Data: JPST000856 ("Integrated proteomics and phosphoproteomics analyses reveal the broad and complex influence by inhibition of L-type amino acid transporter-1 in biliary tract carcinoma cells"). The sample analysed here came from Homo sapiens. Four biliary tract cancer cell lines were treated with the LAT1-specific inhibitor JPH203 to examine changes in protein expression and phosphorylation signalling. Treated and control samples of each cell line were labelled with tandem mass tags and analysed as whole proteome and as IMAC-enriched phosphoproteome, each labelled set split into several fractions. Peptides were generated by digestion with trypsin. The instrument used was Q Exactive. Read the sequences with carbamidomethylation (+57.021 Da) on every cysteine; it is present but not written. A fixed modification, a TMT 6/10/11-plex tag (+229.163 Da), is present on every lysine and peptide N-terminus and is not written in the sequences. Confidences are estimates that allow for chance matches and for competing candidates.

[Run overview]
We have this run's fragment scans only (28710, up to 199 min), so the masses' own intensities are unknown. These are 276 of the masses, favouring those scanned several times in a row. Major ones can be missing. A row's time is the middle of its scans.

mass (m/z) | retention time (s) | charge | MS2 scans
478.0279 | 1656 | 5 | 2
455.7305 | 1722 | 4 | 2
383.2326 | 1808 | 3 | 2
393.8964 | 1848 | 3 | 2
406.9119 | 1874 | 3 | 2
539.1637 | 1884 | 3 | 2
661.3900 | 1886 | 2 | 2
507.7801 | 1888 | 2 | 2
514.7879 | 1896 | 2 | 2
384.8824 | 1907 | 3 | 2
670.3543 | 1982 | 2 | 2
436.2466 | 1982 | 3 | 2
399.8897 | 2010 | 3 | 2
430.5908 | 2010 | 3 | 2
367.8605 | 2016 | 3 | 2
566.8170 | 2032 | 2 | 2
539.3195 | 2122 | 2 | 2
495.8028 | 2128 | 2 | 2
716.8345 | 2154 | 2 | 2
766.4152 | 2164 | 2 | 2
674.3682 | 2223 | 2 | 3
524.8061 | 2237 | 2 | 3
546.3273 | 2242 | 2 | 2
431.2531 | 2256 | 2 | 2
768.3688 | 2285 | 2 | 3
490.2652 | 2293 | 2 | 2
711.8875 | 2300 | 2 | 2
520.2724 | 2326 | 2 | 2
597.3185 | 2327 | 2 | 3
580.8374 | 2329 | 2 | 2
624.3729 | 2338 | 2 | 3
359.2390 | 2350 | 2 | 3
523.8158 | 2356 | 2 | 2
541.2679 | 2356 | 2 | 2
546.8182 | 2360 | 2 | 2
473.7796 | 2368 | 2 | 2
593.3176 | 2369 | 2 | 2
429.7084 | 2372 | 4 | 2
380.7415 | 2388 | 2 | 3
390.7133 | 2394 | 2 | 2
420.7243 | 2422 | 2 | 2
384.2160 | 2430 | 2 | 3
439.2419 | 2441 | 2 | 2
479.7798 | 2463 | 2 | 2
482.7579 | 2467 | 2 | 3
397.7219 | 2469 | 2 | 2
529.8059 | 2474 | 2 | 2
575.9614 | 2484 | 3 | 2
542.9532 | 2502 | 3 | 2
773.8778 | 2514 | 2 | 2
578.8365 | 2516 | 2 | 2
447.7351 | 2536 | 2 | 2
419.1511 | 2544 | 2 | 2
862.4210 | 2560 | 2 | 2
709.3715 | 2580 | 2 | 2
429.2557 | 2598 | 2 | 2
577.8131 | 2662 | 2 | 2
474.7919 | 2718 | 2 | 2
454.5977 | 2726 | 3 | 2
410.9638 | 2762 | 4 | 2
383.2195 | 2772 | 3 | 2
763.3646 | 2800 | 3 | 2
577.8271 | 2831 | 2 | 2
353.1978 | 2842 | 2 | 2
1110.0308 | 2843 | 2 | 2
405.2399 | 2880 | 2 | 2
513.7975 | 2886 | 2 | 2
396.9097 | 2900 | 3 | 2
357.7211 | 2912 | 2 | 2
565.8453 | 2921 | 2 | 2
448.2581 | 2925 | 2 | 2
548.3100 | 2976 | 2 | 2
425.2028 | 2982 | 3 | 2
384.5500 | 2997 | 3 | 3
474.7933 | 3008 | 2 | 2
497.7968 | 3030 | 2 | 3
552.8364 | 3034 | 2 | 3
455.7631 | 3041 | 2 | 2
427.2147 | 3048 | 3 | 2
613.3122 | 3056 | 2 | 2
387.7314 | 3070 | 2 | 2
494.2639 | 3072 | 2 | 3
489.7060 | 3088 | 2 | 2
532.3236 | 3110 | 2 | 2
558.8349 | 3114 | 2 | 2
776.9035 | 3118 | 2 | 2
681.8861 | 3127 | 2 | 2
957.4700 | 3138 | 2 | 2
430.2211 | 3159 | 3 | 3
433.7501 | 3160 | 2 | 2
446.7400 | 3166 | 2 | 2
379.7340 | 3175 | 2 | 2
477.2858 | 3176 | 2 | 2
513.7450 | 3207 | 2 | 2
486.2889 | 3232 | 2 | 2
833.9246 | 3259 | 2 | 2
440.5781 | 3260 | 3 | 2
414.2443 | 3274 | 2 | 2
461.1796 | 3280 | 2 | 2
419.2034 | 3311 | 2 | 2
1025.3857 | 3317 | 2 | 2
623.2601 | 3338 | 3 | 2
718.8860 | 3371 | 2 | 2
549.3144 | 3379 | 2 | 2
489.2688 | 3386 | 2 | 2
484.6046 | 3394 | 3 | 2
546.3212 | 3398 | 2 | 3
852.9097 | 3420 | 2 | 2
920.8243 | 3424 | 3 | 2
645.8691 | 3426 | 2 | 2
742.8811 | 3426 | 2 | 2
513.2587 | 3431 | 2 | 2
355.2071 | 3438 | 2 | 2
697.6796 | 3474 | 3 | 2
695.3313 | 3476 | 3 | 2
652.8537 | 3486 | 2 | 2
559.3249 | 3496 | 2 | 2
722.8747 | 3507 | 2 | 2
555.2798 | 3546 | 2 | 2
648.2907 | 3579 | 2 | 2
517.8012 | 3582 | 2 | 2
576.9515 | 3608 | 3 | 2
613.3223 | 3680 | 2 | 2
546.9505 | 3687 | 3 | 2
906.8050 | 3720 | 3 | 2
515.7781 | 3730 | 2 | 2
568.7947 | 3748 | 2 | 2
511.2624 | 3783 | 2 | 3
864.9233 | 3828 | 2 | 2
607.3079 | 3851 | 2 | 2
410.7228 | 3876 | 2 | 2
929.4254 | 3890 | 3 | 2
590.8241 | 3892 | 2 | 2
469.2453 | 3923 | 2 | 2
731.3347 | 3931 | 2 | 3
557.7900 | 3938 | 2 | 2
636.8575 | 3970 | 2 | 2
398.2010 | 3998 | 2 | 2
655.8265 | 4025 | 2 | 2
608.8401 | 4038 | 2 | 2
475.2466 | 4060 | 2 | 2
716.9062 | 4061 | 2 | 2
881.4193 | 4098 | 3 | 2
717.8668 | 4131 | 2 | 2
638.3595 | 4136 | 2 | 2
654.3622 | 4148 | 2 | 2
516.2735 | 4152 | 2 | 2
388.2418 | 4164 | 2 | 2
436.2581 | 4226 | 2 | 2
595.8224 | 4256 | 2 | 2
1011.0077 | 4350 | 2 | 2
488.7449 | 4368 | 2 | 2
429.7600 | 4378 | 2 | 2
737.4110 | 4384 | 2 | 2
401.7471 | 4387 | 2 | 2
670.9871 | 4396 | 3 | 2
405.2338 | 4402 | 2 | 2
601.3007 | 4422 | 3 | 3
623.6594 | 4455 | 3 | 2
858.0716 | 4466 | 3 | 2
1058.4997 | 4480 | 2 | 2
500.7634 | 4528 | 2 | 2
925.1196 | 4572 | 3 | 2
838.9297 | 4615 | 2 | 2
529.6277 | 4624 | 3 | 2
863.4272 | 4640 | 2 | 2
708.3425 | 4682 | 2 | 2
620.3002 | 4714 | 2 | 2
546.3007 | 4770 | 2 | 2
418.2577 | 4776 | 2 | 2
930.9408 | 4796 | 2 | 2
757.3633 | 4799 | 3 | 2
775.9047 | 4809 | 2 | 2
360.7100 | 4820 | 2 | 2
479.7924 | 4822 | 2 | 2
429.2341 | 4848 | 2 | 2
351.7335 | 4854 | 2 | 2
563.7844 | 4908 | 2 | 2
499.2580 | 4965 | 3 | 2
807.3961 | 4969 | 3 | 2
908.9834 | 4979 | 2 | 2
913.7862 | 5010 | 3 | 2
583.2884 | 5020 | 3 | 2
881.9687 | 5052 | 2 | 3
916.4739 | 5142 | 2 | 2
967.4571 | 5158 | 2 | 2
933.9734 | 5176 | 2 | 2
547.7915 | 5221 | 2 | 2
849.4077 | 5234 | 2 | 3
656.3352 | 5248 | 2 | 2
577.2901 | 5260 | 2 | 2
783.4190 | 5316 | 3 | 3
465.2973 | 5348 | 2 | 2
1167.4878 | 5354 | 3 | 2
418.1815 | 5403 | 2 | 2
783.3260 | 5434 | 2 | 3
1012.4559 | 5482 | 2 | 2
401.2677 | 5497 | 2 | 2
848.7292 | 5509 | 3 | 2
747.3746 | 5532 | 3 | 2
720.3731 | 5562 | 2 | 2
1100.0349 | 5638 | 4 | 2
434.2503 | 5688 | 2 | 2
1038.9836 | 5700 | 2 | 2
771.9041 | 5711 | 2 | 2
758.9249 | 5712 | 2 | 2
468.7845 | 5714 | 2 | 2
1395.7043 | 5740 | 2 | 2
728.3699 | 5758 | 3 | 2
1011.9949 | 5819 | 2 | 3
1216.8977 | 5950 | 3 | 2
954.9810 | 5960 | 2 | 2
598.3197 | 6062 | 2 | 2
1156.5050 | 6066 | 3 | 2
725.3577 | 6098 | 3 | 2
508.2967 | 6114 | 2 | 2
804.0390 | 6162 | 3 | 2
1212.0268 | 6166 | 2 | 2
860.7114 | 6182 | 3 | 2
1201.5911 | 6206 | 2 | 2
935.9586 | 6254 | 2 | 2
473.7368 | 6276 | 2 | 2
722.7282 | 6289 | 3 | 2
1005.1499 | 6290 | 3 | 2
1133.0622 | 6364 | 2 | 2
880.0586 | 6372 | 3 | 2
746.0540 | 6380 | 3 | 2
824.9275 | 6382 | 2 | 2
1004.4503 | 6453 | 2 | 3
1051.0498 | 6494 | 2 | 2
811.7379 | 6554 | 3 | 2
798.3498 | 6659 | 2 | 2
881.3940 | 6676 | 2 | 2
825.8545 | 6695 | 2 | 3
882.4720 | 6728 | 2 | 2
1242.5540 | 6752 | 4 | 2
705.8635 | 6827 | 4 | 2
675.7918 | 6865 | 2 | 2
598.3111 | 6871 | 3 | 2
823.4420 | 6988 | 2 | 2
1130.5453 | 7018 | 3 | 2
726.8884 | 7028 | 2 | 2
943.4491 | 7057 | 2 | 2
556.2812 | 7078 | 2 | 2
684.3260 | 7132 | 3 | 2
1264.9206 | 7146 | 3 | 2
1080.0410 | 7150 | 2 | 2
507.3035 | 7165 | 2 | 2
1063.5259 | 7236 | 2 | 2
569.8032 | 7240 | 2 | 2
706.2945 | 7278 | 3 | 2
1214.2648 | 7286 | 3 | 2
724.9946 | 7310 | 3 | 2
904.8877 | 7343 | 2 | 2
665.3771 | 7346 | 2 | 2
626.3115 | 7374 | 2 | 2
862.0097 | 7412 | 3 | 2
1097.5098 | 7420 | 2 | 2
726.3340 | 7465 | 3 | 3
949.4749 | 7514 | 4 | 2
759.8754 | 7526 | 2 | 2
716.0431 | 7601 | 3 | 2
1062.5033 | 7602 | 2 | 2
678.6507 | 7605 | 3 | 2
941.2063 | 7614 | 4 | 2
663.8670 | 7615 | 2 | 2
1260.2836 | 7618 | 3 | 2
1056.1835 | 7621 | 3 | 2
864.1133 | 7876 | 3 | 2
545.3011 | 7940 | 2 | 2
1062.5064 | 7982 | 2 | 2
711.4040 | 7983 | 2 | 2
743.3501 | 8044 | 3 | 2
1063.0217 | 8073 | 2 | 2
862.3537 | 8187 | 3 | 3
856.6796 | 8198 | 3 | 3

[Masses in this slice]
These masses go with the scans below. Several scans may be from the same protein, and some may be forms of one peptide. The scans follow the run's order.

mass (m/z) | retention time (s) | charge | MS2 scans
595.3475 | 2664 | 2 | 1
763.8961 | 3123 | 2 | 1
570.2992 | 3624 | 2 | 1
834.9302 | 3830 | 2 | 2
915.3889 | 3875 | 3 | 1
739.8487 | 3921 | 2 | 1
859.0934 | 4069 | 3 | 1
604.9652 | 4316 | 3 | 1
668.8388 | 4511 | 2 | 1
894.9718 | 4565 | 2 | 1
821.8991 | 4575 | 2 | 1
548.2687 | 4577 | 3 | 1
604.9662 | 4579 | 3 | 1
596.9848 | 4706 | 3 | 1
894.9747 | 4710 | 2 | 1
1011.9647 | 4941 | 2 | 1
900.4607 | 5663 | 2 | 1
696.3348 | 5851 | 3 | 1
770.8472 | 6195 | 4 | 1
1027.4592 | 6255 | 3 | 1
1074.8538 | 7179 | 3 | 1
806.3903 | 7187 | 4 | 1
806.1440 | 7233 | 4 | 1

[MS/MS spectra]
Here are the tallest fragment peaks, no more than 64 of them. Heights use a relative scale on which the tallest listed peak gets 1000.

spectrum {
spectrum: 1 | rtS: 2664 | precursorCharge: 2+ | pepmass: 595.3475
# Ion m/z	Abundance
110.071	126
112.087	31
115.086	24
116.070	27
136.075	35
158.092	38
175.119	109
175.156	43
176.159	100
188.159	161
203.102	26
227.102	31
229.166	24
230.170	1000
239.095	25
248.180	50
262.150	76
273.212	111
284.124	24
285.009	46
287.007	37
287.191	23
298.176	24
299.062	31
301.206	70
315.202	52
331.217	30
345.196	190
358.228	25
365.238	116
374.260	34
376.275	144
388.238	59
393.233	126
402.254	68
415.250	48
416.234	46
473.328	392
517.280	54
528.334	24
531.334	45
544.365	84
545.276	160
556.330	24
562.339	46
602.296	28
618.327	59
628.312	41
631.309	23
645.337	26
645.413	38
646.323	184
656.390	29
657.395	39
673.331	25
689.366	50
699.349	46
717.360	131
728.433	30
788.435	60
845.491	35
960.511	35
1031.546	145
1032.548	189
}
Explained peaks:
  376.275 y1
  473.328 y2
  544.365 y3
  645.413 y4
  845.491 y6
  345.196 b1
  416.234 b2
  545.276 b3
  646.323 b4
  717.360 b5
  628.312 b4-H2O
  699.349 b5-H2O
  388.238 a2
  517.280 a3
  618.327 a4
  689.366 a5
  230.170 intact tag
Sequence: DAETAPK
Confidence: 99%
Close rivals: -
Protein: Extracellular matrix organizing protein FRAS1 (FRAS1, Q86XX4)

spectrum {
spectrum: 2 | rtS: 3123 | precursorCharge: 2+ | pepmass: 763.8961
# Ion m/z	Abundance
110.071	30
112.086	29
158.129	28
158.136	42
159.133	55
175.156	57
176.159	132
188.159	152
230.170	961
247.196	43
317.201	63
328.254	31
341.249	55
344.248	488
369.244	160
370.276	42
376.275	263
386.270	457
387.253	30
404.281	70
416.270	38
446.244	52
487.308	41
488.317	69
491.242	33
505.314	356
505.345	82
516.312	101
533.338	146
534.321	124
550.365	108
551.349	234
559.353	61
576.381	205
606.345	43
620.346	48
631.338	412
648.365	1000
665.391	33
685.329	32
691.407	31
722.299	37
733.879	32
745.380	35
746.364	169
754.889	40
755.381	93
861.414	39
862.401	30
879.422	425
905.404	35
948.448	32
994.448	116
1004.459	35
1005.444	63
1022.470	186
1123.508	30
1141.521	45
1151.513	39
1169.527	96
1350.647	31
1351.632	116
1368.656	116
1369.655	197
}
Explained peaks:
  376.275 y1
  505.314 y2
  620.346 y3
  879.422 y6
  994.448 y7
  1141.521 y8
  386.270 b1
  533.338 b2
  648.365 b3
  1022.470 b7
  1151.513 b8
  487.308 y2-H2O
  861.414 y6-H2O
  862.401 y6-NH3
  1123.508 y8-H2O
  516.312 b2-NH3
  631.338 b3-NH3
  745.380 b4-H2O
  746.364 b4-NH3
  1004.459 b7-H2O
  1005.444 b7-NH3
  505.345 a2
  754.889 precursor-H2O²⁺
  755.381 precursor-NH3²⁺
  112.086 Imm-R-NH3
  230.170 intact tag
Sequence: RFN[+0.9840]DGSDEK
Confidence: 99%
Close rivals: -
Protein: ATP synthase F(1) complex subunit alpha, mitochondrial (ATP5F1A, P25705)

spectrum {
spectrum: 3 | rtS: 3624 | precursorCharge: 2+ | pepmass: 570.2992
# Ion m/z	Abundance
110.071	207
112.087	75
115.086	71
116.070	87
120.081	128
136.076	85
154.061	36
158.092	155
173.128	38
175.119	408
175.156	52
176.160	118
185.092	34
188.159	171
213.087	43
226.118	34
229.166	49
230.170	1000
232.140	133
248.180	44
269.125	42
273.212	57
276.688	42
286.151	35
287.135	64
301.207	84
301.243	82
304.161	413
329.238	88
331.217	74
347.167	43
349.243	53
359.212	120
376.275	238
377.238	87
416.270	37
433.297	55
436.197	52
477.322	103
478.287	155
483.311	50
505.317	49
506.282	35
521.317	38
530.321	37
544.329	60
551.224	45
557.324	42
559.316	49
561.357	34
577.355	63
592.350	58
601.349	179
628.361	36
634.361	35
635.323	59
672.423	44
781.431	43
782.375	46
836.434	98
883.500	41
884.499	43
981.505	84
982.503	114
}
Explained peaks:
  175.119 y1
  304.161 y2
  377.238 b1
  478.287 b2
  577.355 b3
  836.434 b6
  158.092 y1-NH3
  286.151 y2-H2O
  287.135 y2-NH3
  349.243 a1
  112.087 Imm-R-NH3
  120.081 Imm-F
  230.170 intact tag
Sequence: FTVSGDER
Confidence: 98%
Close rivals: -
Protein: N-acylethanolamine-hydrolyzing acid amidase (NAAA, Q02083)

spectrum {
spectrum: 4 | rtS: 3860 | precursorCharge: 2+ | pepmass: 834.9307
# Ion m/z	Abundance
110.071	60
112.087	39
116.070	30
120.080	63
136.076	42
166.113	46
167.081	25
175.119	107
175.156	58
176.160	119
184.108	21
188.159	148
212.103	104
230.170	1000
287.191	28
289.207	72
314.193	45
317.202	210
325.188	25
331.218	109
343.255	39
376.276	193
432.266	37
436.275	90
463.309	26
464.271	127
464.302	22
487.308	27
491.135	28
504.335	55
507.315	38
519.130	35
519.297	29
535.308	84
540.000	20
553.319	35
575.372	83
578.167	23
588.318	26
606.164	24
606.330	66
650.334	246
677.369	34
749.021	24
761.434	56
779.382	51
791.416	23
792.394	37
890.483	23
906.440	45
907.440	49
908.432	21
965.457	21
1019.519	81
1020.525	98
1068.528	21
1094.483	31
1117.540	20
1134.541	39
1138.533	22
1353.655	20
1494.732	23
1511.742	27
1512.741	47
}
Explained peaks:
  376.276 y1
  504.335 y2
  575.372 y3
  761.434 y5
  890.483 y6
  1019.519 y7
  1134.541 y8
  317.202 b1
  464.271 b2
  535.308 b3
  650.334 b4
  779.382 b5
  1094.483 b8
  487.308 y2-NH3
  289.207 a1
  436.275 a2
  507.315 a3
  120.080 Imm-F
  230.170 intact tag
  1020.525 y7+i
Sequence: SFAN[+0.9840]EEGEAQK
Confidence: 99%
Close rivals: -
Protein: Antigen peptide transporter 1 (TAP1, Q03518)

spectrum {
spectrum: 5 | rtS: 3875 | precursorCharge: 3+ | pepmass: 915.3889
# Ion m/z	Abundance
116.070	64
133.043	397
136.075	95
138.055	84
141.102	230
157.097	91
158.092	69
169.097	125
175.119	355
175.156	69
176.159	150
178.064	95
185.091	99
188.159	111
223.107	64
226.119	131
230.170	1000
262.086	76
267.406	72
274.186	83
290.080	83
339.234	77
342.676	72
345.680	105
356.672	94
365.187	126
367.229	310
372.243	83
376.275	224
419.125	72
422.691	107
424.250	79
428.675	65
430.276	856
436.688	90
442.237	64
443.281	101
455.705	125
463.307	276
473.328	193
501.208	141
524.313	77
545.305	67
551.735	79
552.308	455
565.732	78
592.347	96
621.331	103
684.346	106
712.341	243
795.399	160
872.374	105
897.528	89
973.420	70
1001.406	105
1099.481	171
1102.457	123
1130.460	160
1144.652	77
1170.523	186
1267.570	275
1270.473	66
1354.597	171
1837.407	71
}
Explained peaks:
  175.119 y1
  274.186 y2
  430.276 y4
  545.305 y5
  795.399 y7
  1099.481 y10
  1170.523 y11
  1267.570 y12
  1354.597 y13
  367.229 b1
  424.250 b2
  552.308 b3
  712.341 b4
  356.672 b4²⁺
  872.374 b5
  436.688 b5²⁺
  1001.406 b6
  501.208 b6²⁺
  1130.460 b7
  565.732 b7²⁺
  158.092 y1-NH3
  345.680 y6-H2O²⁺
  339.234 a1
  524.313 a3
  684.346 a4
  973.420 a6
  1102.457 a7
  141.102 internal PA-CO
  157.097 internal GV
  169.097 internal PA
  185.091 internal SP
  226.119 internal PAG
  262.086 internal CE-CO
  290.080 internal CE
  419.125 internal CEE
  133.043 Imm-C(cam)
  136.075 Imm-Y
  230.170 intact tag
Sequence: HGQCCEECVSPAGSCSYDGVVR isolated at M+1
Confidence: 99%
Close rivals: -
Protein: Extracellular matrix organizing protein FRAS1 (FRAS1, Q86XX4)

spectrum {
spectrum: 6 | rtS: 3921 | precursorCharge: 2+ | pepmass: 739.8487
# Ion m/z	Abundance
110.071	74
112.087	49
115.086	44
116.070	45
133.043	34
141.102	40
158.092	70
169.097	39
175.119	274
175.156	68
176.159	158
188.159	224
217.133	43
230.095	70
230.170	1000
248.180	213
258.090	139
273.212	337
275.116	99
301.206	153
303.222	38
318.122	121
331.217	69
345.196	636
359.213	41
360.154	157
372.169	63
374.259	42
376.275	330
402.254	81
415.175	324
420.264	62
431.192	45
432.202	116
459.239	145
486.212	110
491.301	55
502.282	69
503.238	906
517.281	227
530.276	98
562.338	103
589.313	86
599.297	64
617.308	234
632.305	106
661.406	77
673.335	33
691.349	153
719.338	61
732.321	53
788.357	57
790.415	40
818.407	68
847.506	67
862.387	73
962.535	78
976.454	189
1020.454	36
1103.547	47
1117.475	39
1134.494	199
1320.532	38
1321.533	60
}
Explained peaks:
  175.119 y1
  432.202 y3
  503.238 y4
  862.387 y7
  1020.454 y9
  1134.494 y10
  345.196 b1
  459.239 b2
  530.276 b3
  617.308 b4
  976.454 b7
  158.092 y1-NH3
  318.122 y2-NH3
  415.175 y3-NH3
  486.212 y4-NH3
  1117.475 y10-NH3
  599.297 b4-H2O
  502.282 a3
  589.313 a4
  141.102 internal AP-CO
  169.097 internal AP
  230.095 internal PC-CO
  258.090 internal PC
  360.154 internal PFD
  431.192 internal PFDA
  112.087 Imm-R-NH3
  133.043 Imm-C(cam)
  230.170 intact tag
Sequence: N[+0.9840]NASPFDAPCR
Confidence: 99%
Close rivals: -
Protein: Transmembrane 9 superfamily member 1 (TM9SF1, O15321)

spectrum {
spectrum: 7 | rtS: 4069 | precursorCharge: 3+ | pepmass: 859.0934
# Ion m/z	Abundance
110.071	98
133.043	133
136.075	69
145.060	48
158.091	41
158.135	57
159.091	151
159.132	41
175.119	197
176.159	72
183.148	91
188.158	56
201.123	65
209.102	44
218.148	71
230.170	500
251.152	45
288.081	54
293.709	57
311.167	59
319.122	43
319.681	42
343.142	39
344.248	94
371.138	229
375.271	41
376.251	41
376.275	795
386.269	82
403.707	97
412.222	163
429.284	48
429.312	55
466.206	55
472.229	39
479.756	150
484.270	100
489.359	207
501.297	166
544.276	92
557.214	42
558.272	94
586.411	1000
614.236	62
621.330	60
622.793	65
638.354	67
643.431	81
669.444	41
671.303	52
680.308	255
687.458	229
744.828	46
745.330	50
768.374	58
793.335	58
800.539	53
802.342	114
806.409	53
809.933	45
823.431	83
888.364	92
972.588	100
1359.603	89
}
Explained peaks:
  376.275 y1
  489.359 y2
  586.411 y3
  293.709 y3²⁺
  687.458 y4
  800.539 y5
  972.588 y7
  386.269 b1
  501.297 b2
  251.152 b2²⁺
  638.354 b3
  319.681 b3²⁺
  823.431 b5
  412.222 b5²⁺
  558.272 b7²⁺
  622.793 b8²⁺
  1359.603 b9
  680.308 b9²⁺
  744.828 b10²⁺
  802.342 b11²⁺
  888.364 b13²⁺
  669.444 y4-H2O
  484.270 b2-NH3
  621.330 b3-NH3
  311.167 b3-NH3²⁺
  806.409 b5-NH3
  403.707 b5-NH3²⁺
  671.303 b9-H2O²⁺
  793.335 b11-H2O²⁺
  209.102 internal HA
  288.081 internal N[+0.9840]GD
  110.071 Imm-H
  136.075 Imm-Y
  230.170 intact tag
  745.330 b10²⁺+i
Sequence: RDHANYEEDEN[+0.9840]GDITPIK
Confidence: 90%
Close rivals: -
Protein: M-phase phosphoprotein 6 (MPHOSPH6, Q99547)

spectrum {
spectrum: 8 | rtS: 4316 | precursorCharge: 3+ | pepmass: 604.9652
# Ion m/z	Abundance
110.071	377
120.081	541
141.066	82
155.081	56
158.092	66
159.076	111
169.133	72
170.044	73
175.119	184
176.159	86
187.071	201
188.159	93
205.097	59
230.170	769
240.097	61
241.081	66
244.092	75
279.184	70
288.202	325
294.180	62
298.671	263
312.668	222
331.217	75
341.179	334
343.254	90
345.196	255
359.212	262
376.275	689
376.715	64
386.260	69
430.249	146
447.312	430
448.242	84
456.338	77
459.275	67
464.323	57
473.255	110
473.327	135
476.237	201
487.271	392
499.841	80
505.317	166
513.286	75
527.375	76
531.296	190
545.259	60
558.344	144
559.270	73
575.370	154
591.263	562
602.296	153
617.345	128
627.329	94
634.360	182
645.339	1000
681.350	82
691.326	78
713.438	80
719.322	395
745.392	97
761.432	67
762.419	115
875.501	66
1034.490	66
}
Explained peaks:
  376.275 y1
  447.312 y2
  575.370 y3
  761.432 y5
  345.196 b1
  476.237 b2
  591.263 b3
  719.322 b4
  558.344 y3-NH3
  448.242 a2
  691.326 a4
  244.092 internal GEG
  120.081 Imm-F
  230.170 intact tag
Sequence: DMN[+0.9840]QFGEGEQAK
Confidence: 99%
Close rivals: -
Protein: Vigilin (HDLBP, Q00341)

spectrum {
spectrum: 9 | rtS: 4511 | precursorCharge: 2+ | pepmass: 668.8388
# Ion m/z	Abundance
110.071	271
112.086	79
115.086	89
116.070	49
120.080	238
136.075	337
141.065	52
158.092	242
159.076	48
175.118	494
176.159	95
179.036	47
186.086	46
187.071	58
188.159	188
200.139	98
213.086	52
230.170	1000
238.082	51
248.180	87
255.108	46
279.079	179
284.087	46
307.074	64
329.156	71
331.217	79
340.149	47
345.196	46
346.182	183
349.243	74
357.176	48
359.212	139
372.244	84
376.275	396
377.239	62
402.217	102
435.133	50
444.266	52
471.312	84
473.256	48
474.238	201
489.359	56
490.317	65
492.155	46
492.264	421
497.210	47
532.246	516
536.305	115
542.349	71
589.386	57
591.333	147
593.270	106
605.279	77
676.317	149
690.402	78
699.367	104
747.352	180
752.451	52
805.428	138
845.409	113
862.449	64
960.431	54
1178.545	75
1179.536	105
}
Explained peaks:
  175.118 y1
  346.182 y3
  532.246 y5
  845.409 y8
  960.431 y9
  377.239 b1
  492.264 b2
  591.333 b3
  690.402 b4
  805.428 b5
  862.449 b6
  158.092 y1-NH3
  329.156 y3-NH3
  349.243 a1
  112.086 Imm-R-NH3
  120.080 Imm-F
  230.170 intact tag
Sequence: FDVVDGEGNR
Confidence: 99%
Close rivals: -
Protein: Extracellular matrix organizing protein FRAS1 (FRAS1, Q86XX4)

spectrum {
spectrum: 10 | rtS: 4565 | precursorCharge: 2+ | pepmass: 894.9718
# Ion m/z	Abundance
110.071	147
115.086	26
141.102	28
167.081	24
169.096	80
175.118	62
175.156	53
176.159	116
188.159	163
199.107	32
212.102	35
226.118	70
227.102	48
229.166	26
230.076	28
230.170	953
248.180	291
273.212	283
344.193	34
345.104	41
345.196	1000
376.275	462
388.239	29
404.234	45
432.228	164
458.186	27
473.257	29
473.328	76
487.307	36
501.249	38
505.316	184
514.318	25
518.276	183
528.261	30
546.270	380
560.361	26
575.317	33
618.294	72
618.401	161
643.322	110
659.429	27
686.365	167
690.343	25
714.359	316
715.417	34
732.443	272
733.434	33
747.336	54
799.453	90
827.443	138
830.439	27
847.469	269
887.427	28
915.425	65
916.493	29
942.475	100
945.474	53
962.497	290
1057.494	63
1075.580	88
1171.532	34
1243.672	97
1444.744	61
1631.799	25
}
Explained peaks:
  376.275 y1
  505.316 y2
  618.401 y3
  732.443 y4
  847.469 y5
  962.497 y6
  1075.580 y7
  1243.672 y9
  1444.744 y11
  345.196 b1
  432.228 b2
  546.270 b3
  643.322 b4
  714.359 b5
  827.443 b6
  942.475 b7
  1057.494 b8
  1171.532 b9
  487.307 y2-H2O
  715.417 y4-NH3
  830.439 y5-NH3
  945.474 y6-NH3
  528.261 b3-H2O
  404.234 a2
  518.276 a3
  686.365 a5
  799.453 a6
  141.102 internal PA-CO
  169.096 internal PA
  212.102 internal NP
  230.076 internal DN
  345.104 internal N[+0.9840]DN
  458.186 internal LN[+0.9840]DN
  230.170 intact tag
Sequence: N[+0.9840]SNPALN[+0.9840]DNLEK
Confidence: 99%
Close rivals: -
Protein: Chloride intracellular channel protein 1 (CLIC1, O00299)

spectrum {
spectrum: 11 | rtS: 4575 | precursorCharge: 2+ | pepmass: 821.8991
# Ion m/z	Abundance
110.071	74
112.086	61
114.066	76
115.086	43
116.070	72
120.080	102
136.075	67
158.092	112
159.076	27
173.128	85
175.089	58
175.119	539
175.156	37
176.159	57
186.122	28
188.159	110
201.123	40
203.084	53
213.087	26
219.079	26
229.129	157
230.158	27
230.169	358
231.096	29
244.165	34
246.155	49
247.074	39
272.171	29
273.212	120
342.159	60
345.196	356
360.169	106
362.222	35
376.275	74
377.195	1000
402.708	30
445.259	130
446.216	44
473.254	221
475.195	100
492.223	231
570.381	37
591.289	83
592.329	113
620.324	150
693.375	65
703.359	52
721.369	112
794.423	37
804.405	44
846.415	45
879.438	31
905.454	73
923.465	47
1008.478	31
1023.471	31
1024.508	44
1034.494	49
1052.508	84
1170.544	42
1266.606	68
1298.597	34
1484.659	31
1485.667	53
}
Explained peaks:
  175.119 y1
  246.155 y2
  377.195 y3
  492.223 y4
  591.289 y5
  1023.471 y9
  1170.544 y10
  1298.597 y11
  345.196 b1
  473.254 b2
  620.324 b3
  721.369 b4
  923.465 b6
  1052.508 b7
  1266.606 b9
  158.092 y1-NH3
  229.129 y2-NH3
  360.169 y3-NH3
  475.195 y4-NH3
  703.359 b4-H2O
  804.405 b5-H2O
  905.454 b6-H2O
  1034.494 b7-H2O
  445.259 a2
  592.329 a3
  693.375 a4
  1024.508 a7
  175.089 internal MA-CO
  203.084 internal MA
  213.087 internal TE-H2O
  219.079 internal N[+0.9840]M-CO
  231.096 internal TE
  247.074 internal N[+0.9840]M
  112.086 Imm-R-NH3
  120.080 Imm-F
  230.169 intact tag
Sequence: DQFTTTEVN[+0.9840]MAR
Confidence: 99%
Close rivals: -
Protein: Prefoldin subunit 3 (VBP1, P61758)

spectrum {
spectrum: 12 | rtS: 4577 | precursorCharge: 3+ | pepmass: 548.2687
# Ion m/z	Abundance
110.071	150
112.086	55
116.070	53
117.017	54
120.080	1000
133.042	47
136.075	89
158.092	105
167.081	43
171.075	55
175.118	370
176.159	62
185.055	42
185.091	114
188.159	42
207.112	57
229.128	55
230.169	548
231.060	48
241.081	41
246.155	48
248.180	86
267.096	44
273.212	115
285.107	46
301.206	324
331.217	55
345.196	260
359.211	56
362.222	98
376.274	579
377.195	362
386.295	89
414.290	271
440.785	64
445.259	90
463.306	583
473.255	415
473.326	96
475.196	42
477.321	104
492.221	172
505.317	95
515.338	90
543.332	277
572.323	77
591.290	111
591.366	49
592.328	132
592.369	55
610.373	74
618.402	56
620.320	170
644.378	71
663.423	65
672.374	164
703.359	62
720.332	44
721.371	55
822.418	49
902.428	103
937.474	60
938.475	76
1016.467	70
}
The same neutral mass as scan 11, at another charge and at about the same time. Recurring here: that scan's b2, b3, b4, y1, y2, y3, y4 and y5.
Explained peaks:
  175.118 y1
  246.155 y2
  377.195 y3
  492.221 y4
  591.290 y5
  720.332 y6
  345.196 b1
  473.255 b2
  620.320 b3
  721.371 b4
  822.418 b5
  158.092 y1-NH3
  229.128 y2-NH3
  475.196 y4-NH3
  703.359 b4-H2O
  445.259 a2
  592.328 a3
  112.086 Imm-R-NH3
  120.080 Imm-F
  230.169 intact tag
Sequence: DQFTTTEVN[+0.9840]MAR
Confidence: 99%
Close rivals: -
Protein: Prefoldin subunit 3 (VBP1, P61758)

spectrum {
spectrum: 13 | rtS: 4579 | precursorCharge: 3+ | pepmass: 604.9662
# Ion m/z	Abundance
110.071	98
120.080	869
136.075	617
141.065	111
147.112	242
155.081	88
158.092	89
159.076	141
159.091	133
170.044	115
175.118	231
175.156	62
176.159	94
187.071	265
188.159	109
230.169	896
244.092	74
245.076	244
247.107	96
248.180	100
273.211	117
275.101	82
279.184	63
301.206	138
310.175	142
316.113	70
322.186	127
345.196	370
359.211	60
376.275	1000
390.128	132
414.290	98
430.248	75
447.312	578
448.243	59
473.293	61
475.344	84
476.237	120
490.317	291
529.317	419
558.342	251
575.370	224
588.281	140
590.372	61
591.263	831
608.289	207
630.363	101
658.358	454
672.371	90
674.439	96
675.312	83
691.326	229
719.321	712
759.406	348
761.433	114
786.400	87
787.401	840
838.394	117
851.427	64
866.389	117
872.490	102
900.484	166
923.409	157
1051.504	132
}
Same precursor as scan 8, but 4 min later. Recurring here: scan 8's b1, b2, b3, b4, y1, y2, y3 and y5.
Explained peaks:
  376.275 y1
  447.312 y2
  575.370 y3
  761.433 y5
  345.196 b1
  476.237 b2
  591.263 b3
  719.321 b4
  866.389 b5
  923.409 b6
  558.342 y3-NH3
  448.243 a2
  691.326 a4
  838.394 a5
  244.092 internal GEG
  316.113 internal EGE
  120.080 Imm-F
  230.169 intact tag
Sequence: DMN[+0.9840]QFGEGEQAK
Confidence: 99%
Close rivals: -
Protein: Vigilin (HDLBP, Q00341)

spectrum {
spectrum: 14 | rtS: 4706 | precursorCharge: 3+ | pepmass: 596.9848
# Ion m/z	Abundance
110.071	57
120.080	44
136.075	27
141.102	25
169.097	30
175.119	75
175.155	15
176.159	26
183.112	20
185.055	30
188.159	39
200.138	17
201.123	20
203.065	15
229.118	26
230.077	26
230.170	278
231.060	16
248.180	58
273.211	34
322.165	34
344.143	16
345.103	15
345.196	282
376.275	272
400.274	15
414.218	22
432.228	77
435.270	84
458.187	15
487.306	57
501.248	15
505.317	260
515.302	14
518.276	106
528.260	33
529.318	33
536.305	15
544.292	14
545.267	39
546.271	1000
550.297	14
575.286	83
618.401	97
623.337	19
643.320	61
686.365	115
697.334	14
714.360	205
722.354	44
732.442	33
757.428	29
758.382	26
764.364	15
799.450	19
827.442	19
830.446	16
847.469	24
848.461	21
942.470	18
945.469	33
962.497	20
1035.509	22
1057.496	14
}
Same neutral mass as scan 10, at another charge, but 2 min later. The peaks in common include scan 10's b7, b8, y1, y2, y3, y4, y5 and y6.
Explained peaks:
  376.275 y1
  505.317 y2
  618.401 y3
  732.442 y4
  847.469 y5
  962.497 y6
  345.196 b1
  432.228 b2
  546.271 b3
  643.320 b4
  714.360 b5
  827.442 b6
  942.470 b7
  1057.496 b8
  487.306 y2-H2O
  830.446 y5-NH3
  945.469 y6-NH3
  414.218 b2-H2O
  528.260 b3-H2O
  697.334 b5-NH3
  518.276 a3
  686.365 a5
  799.450 a6
  141.102 internal PA-CO
  169.097 internal PA
  201.123 internal LN[+0.9840]-CO
  203.065 internal N[+0.9840]D-CO
  229.118 internal LN[+0.9840]
  230.077 internal DN
  231.060 internal N[+0.9840]D
  344.143 internal LN[+0.9840]D
  345.103 internal N[+0.9840]DN
  458.187 internal LN[+0.9840]DN
  230.170 intact tag
Sequence: N[+0.9840]SNPALN[+0.9840]DNLEK
Confidence: 99%
Close rivals: -
Protein: Chloride intracellular channel protein 1 (CLIC1, O00299)

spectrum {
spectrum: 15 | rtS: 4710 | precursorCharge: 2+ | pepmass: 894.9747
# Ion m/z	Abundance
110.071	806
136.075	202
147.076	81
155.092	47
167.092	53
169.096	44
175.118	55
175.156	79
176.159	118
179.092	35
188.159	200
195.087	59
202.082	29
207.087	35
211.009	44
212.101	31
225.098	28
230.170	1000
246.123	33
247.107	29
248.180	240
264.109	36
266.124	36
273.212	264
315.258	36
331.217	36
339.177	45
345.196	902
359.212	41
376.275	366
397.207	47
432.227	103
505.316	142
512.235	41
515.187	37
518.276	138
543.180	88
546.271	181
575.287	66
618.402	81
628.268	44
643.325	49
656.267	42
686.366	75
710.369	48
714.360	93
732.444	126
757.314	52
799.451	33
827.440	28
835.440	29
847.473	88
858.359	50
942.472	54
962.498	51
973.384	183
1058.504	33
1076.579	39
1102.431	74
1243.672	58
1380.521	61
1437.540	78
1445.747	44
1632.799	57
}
Same neutral mass as scan 14, at another charge and at about the same time. Shared peaks include that scan's b6, b7, y1, y2, y3, y4, y5 and y6.
Explained peaks:
  376.275 y1
  505.316 y2
  618.402 y3
  732.444 y4
  847.473 y5
  962.498 y6
  1243.672 y9
  345.196 b1
  432.227 b2
  546.271 b3
  643.325 b4
  714.360 b5
  827.440 b6
  942.472 b7
  518.276 a3
  686.366 a5
  799.451 a6
  397.207 internal PALN[+0.9840]
  512.235 internal PALN[+0.9840]D
  230.170 intact tag
Sequence: N[+0.9840]SNPALN[+0.9840]DNLEK
Confidence: 99%
Close rivals: -
Protein: Chloride intracellular channel protein 1 (CLIC1, O00299)

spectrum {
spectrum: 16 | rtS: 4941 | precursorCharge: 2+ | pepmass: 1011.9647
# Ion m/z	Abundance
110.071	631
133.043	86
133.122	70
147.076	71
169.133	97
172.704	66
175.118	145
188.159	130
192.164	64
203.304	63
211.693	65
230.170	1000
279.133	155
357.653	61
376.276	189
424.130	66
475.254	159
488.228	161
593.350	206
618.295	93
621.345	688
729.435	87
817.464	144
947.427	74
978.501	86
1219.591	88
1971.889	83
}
Explained peaks: no assignments
Sequence: no reliable match

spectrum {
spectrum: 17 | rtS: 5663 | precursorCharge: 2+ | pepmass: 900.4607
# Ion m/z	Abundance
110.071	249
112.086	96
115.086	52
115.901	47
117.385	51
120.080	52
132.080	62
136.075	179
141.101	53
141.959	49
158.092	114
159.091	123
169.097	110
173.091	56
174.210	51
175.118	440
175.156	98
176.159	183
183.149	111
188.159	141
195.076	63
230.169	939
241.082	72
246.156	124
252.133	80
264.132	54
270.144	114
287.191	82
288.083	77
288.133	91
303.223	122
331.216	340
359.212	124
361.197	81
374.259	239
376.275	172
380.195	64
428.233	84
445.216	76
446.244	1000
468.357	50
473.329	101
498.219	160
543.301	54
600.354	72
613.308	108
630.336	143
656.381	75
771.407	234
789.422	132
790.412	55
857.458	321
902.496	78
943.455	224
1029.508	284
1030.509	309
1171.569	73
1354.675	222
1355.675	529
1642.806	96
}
Explained peaks:
  175.118 y1
  361.197 y2
  630.336 y5
  857.458 y7
  1029.508 y9
  1354.675 y12
  331.216 b1
  446.244 b2
  543.301 b3
  656.381 b4
  771.407 b5
  943.455 b7
  158.092 y1-NH3
  445.216 y3-NH3
  613.308 y5-NH3
  428.233 b2-H2O
  303.223 a1
  141.101 internal PA-CO
  169.097 internal PA
  173.091 internal AT
  252.133 internal PAT-H2O
  270.144 internal PAT
  288.083 internal DGD
  288.133 internal TW
  498.219 internal PLDGD
  112.086 Imm-R-NH3
  159.091 Imm-W
  230.169 intact tag
  1030.509 y9+i
Sequence: TDPLDGDVQPATWR
Confidence: 99%
Close rivals: -
Protein: Heparan-alpha-glucosaminide N-acetyltransferase (HGSNAT, Q68CP4)

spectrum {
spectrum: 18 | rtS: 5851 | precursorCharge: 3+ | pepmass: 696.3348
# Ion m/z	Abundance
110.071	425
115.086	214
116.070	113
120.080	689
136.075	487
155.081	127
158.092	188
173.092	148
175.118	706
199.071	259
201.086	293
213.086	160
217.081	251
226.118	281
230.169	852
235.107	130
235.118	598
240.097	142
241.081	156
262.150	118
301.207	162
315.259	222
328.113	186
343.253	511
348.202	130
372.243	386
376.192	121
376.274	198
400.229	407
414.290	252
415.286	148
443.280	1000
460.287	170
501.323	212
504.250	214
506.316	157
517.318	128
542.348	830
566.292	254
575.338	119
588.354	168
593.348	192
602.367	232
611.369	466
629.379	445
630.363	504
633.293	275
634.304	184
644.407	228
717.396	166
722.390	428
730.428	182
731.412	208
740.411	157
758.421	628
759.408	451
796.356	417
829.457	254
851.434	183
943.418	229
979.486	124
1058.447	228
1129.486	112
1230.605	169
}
Explained peaks:
  175.118 y1
  262.150 y2
  376.192 y3
  504.250 y4
  633.293 y5
  796.356 y6
  943.418 y7
  1058.447 y8
  1129.486 y9
  301.207 b1
  372.243 b2
  443.280 b3
  542.348 b4
  629.379 b5
  758.421 b6
  829.457 b7
  158.092 y1-NH3
  611.369 b5-H2O
  740.411 b6-H2O
  415.286 a3
  730.428 a6
  173.092 internal EA-CO
  199.071 internal SE-H2O
  201.086 internal EA
  217.081 internal SE
  120.080 Imm-F
  136.075 Imm-Y
  230.169 intact tag
Sequence: AAAVSEAEADFYEQNSR
Confidence: 99%
Close rivals: -
Protein: Alpha-N-acetylglucosaminidase (NAGLU, P54802)
Probably co-isolated: LASEEPPDDEEALATIR, charge 3, m/z 695.69; its peaks: b2 414.290, y4 460.287, b3 501.323, b4 630.363, y6 644.407, b5 759.408

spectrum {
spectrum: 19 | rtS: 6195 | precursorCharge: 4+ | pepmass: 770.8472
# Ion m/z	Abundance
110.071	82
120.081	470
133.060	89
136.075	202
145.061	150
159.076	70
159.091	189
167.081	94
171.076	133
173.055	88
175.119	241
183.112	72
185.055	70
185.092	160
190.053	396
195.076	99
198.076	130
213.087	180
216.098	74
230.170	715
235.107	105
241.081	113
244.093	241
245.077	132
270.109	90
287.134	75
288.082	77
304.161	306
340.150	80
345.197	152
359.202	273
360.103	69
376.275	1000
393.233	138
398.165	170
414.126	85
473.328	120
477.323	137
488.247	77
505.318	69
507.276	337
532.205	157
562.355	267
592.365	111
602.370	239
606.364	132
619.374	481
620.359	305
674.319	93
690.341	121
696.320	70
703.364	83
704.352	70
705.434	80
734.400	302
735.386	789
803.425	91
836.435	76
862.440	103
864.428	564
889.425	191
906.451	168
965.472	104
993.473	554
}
Explained peaks:
  376.275 y1
  562.355 y2
  619.374 y3
  734.400 y4
  906.451 y6
  393.233 b1
  507.276 b2
  620.359 b3
  735.386 b4
  864.428 b5
  993.473 b6
  889.425 y6-NH3
  592.365 a3
  836.435 a5
  965.472 a6
  145.061 internal GS
  159.076 internal SA
  173.055 internal GD
  216.098 internal SAG
  244.093 internal DQ
  245.077 internal DE
  288.082 internal GDD
  120.081 Imm-F
  136.075 Imm-Y
  159.091 Imm-W
  230.170 intact tag
Sequence: YNLDEETTSAGSGDDFDQGDN[+0.9840]GWK
Confidence: 90%
Close rivals: -
Protein: Transmembrane 9 superfamily member 1 (TM9SF1, O15321)

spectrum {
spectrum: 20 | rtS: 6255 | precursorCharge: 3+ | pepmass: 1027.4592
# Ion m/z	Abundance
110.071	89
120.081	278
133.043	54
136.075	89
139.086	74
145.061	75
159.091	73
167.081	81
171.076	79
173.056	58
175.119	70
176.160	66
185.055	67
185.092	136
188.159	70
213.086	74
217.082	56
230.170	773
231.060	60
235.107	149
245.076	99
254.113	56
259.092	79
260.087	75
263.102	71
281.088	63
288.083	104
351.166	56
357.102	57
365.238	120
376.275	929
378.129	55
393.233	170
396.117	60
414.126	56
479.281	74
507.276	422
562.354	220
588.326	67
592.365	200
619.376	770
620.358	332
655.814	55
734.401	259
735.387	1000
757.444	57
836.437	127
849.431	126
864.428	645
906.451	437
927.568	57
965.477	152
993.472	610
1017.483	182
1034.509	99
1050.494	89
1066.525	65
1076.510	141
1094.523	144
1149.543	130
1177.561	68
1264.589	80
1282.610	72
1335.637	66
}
The same neutral mass as scan 19, at another charge. Recurring here: that scan's b4, b5, b6, y1, y2, y3, y4 and y6.
Explained peaks:
  376.275 y1
  562.354 y2
  619.376 y3
  734.401 y4
  849.431 y5
  906.451 y6
  1034.509 y7
  1149.543 y8
  393.233 b1
  507.276 b2
  620.358 b3
  735.387 b4
  864.428 b5
  993.472 b6
  1094.523 b7
  1282.610 b9
  1017.483 y7-NH3
  1076.510 b7-H2O
  1177.561 b8-H2O
  1264.589 b9-H2O
  1335.637 b10-H2O
  365.238 a1
  479.281 a2
  592.365 a3
  836.437 a5
  965.477 a6
  1066.525 a7
  145.061 internal GS
  173.056 internal GD
  217.082 internal DE-CO
  231.060 internal DD
  235.107 internal DF-CO
  245.076 internal DE
  259.092 internal EE
  260.087 internal SGD
  263.102 internal DF
  288.083 internal GDD
  378.129 internal DDF
  120.081 Imm-F
  136.075 Imm-Y
  159.091 Imm-W
  230.170 intact tag
Sequence: YNLDEETTSAGSGDDFDQGDN[+0.9840]GWK
Confidence: 99%
Close rivals: -
Protein: Transmembrane 9 superfamily member 1 (TM9SF1, O15321)

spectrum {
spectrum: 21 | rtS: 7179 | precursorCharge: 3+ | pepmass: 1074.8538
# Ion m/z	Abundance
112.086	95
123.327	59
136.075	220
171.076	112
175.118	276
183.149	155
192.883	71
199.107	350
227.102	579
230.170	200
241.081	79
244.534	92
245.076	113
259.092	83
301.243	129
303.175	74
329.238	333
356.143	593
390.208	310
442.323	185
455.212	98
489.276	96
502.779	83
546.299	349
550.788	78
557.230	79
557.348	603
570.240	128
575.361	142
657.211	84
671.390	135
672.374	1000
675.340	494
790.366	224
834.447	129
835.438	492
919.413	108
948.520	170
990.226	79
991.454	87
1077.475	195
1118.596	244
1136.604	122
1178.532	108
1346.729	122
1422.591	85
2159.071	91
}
Explained peaks:
  175.118 y1
  303.175 y2
  390.208 y3
  489.276 y4
  546.299 y5
  675.340 y6
  790.366 y7
  919.413 y8
  1077.475 y10
  1178.532 y11
  1422.591 y13
  329.238 b1
  442.323 b2
  557.348 b3
  672.374 b4
  835.438 b5
  948.520 b6
  1136.604 b8
  1346.729 b10
  1118.596 b8-H2O
  301.243 a1
  199.107 internal PE-CO
  227.102 internal PE
  241.081 internal EE-H2O
  245.076 internal DE
  259.092 internal EE
  356.143 internal PEE
  455.212 internal PEEV
  570.240 internal PEEVD
  112.086 Imm-R-NH3
  136.075 Imm-Y
  230.170 intact tag
Sequence: VLDN[+0.9840]YLTSPLPEEVDETSAEDEGVSQR
Confidence: 98%
Close rivals: -
Protein: Chloride intracellular channel protein 1 (CLIC1, O00299)

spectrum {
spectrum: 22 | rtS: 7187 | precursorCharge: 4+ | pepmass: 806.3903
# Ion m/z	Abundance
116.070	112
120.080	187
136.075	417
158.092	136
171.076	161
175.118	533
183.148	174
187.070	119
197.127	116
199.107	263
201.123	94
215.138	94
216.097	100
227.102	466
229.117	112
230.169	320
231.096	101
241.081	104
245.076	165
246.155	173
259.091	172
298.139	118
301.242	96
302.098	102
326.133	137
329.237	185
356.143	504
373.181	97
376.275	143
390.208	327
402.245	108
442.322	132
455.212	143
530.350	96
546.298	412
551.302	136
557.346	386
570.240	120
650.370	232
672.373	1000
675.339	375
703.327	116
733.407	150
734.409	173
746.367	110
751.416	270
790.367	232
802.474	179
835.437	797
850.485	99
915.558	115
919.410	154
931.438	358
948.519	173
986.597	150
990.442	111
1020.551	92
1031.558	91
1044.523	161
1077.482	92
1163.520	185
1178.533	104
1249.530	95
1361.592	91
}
The same neutral mass as scan 21, at another charge and at about the same time. Recurring here: scan 21's y1, y3, y5, y6, y7, y8, y10 and y11.
Explained peaks:
  175.118 y1
  390.208 y3
  546.298 y5
  675.339 y6
  790.367 y7
  919.410 y8
  990.442 y9
  1077.482 y10
  1178.533 y11
  329.237 b1
  442.322 b2
  557.346 b3
  672.373 b4
  835.437 b5
  948.519 b6
  158.092 y1-NH3
  373.181 y3-NH3
  1031.558 b7-H2O
  301.242 a1
  187.070 internal EG
  197.127 internal LT-H2O
  199.107 internal PE-CO
  201.123 internal LD-CO
  215.138 internal LT
  216.097 internal SQ
  227.102 internal PE
  229.117 internal LD
  231.096 internal ET
  241.081 internal EE-H2O
  245.076 internal DE
  259.091 internal EE
  302.098 internal DEG
  356.143 internal PEE
  455.212 internal PEEV
  570.240 internal PEEVD
  136.075 Imm-Y
  230.169 intact tag
Sequence: VLDN[+0.9840]YLTSPLPEEVDETSAEDEGVSQR
Confidence: 99%
Close rivals: -
Protein: Chloride intracellular channel protein 1 (CLIC1, O00299)

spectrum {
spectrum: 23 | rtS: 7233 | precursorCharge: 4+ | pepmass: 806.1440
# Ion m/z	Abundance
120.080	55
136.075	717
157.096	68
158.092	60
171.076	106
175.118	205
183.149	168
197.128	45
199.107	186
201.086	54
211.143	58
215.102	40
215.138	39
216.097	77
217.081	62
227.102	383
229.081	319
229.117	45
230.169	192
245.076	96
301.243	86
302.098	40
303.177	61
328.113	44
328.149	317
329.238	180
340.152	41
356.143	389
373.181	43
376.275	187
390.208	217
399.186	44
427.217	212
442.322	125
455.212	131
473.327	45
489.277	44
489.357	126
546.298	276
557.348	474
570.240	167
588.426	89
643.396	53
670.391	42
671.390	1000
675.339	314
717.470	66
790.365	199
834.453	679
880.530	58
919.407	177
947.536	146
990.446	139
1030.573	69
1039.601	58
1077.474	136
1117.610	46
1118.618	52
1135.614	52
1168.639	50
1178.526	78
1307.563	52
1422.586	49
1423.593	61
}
Against scan 22, this peptide measures about 0.99 Da lighter. Recurring here: that scan's y3, y5, y6, y7, y8, y9, y10 and y11. Moved by the same mass: scan 22's b4 to 671.390, b5 to 834.453, b6 to 947.536.
Explained peaks:
  175.118 y1
  303.177 y2
  390.208 y3
  489.277 y4
  546.298 y5
  675.339 y6
  790.365 y7
  919.407 y8
  990.446 y9
  1077.474 y10
  1178.526 y11
  1307.563 y12
  1422.586 y13
  329.238 b1
  442.322 b2
  557.348 b3
  671.390 b4
  834.453 b5
  947.536 b6
  1135.614 b8
  158.092 y1-NH3
  373.181 y3-NH3
  1030.573 b7-H2O
  1117.610 b8-H2O
  301.243 a1
  643.396 a4
  157.096 internal GV
  183.149 internal PL-CO
  197.128 internal LT-H2O
  199.107 internal PE-CO
  201.086 internal AE
  211.143 internal PL
  215.102 internal VD
  215.138 internal LT
  216.097 internal SQ
  217.081 internal DE-CO
  227.102 internal PE
  229.117 internal LD
  245.076 internal DE
  302.098 internal DEG
  356.143 internal PEE
  455.212 internal PEEV
  570.240 internal PEEVD
  136.075 Imm-Y
  230.169 intact tag
  1118.618 b8-H2O+i
  1423.593 y13+i
Sequence: VLDNYLTSPLPEEVDETSAEDEGVSQR
Confidence: 99%
Close rivals: -
Protein: Chloride intracellular channel protein 1 (CLIC1, O00299)

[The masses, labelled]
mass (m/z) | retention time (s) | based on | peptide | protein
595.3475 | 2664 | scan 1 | DAETAPK | FRAS1
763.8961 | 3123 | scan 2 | RFN[+0.9840]DGSDEK | ATP5F1A
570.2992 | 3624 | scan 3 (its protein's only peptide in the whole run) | FTVSGDER | NAAA (rests on one peptide)
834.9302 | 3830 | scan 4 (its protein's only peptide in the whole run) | SFAN[+0.9840]EEGEAQK | TAP1 (rests on one peptide)
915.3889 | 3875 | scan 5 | HGQCCEECVSPAGSCSYDGVVR isolated at M+1 | FRAS1
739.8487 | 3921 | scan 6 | N[+0.9840]NASPFDAPCR | TM9SF1
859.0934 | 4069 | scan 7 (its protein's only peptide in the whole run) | RDHANYEEDEN[+0.9840]GDITPIK | MPHOSPH6 (rests on one peptide)
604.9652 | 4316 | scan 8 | DMN[+0.9840]QFGEGEQAK | HDLBP
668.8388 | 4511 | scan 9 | FDVVDGEGNR | FRAS1
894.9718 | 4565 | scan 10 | N[+0.9840]SNPALN[+0.9840]DNLEK | CLIC1
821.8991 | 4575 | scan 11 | DQFTTTEVN[+0.9840]MAR | VBP1
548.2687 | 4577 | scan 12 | DQFTTTEVN[+0.9840]MAR | VBP1
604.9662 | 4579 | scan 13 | DMN[+0.9840]QFGEGEQAK | HDLBP
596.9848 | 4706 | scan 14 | N[+0.9840]SNPALN[+0.9840]DNLEK | CLIC1
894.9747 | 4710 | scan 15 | N[+0.9840]SNPALN[+0.9840]DNLEK | CLIC1
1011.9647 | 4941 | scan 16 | unknown | -
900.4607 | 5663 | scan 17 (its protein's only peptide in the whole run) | TDPLDGDVQPATWR | HGSNAT (rests on one peptide)
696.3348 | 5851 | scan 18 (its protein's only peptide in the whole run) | AAAVSEAEADFYEQNSR | NAGLU (rests on one peptide)
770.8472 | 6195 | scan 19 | YNLDEETTSAGSGDDFDQGDN[+0.9840]GWK | TM9SF1
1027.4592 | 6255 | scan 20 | YNLDEETTSAGSGDDFDQGDN[+0.9840]GWK | TM9SF1
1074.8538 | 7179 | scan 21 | VLDN[+0.9840]YLTSPLPEEVDETSAEDEGVSQR | CLIC1
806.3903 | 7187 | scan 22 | VLDN[+0.9840]YLTSPLPEEVDETSAEDEGVSQR | CLIC1
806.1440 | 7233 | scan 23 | VLDNYLTSPLPEEVDETSAEDEGVSQR | CLIC1

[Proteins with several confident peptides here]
- Scans 1, 5 and 9: 3 peptides of Extracellular matrix organizing protein FRAS1 (FRAS1, Q86XX4). These scans cover residues 271-292, 1622-1628 and 2174-2183 of its 4008 residues.
- Scans 6, 19 and 20: 2 peptides of Transmembrane 9 superfamily member 1 (TM9SF1, O15321). These scans cover residues 268-291 and 436-446 of its 606 residues.
- Scans 10, 14, 15, 21, 22 and 23: 2 peptides of Chloride intracellular channel protein 1 (CLIC1, O00299). These scans cover residues 120-131 and 139-165 of its 241 residues.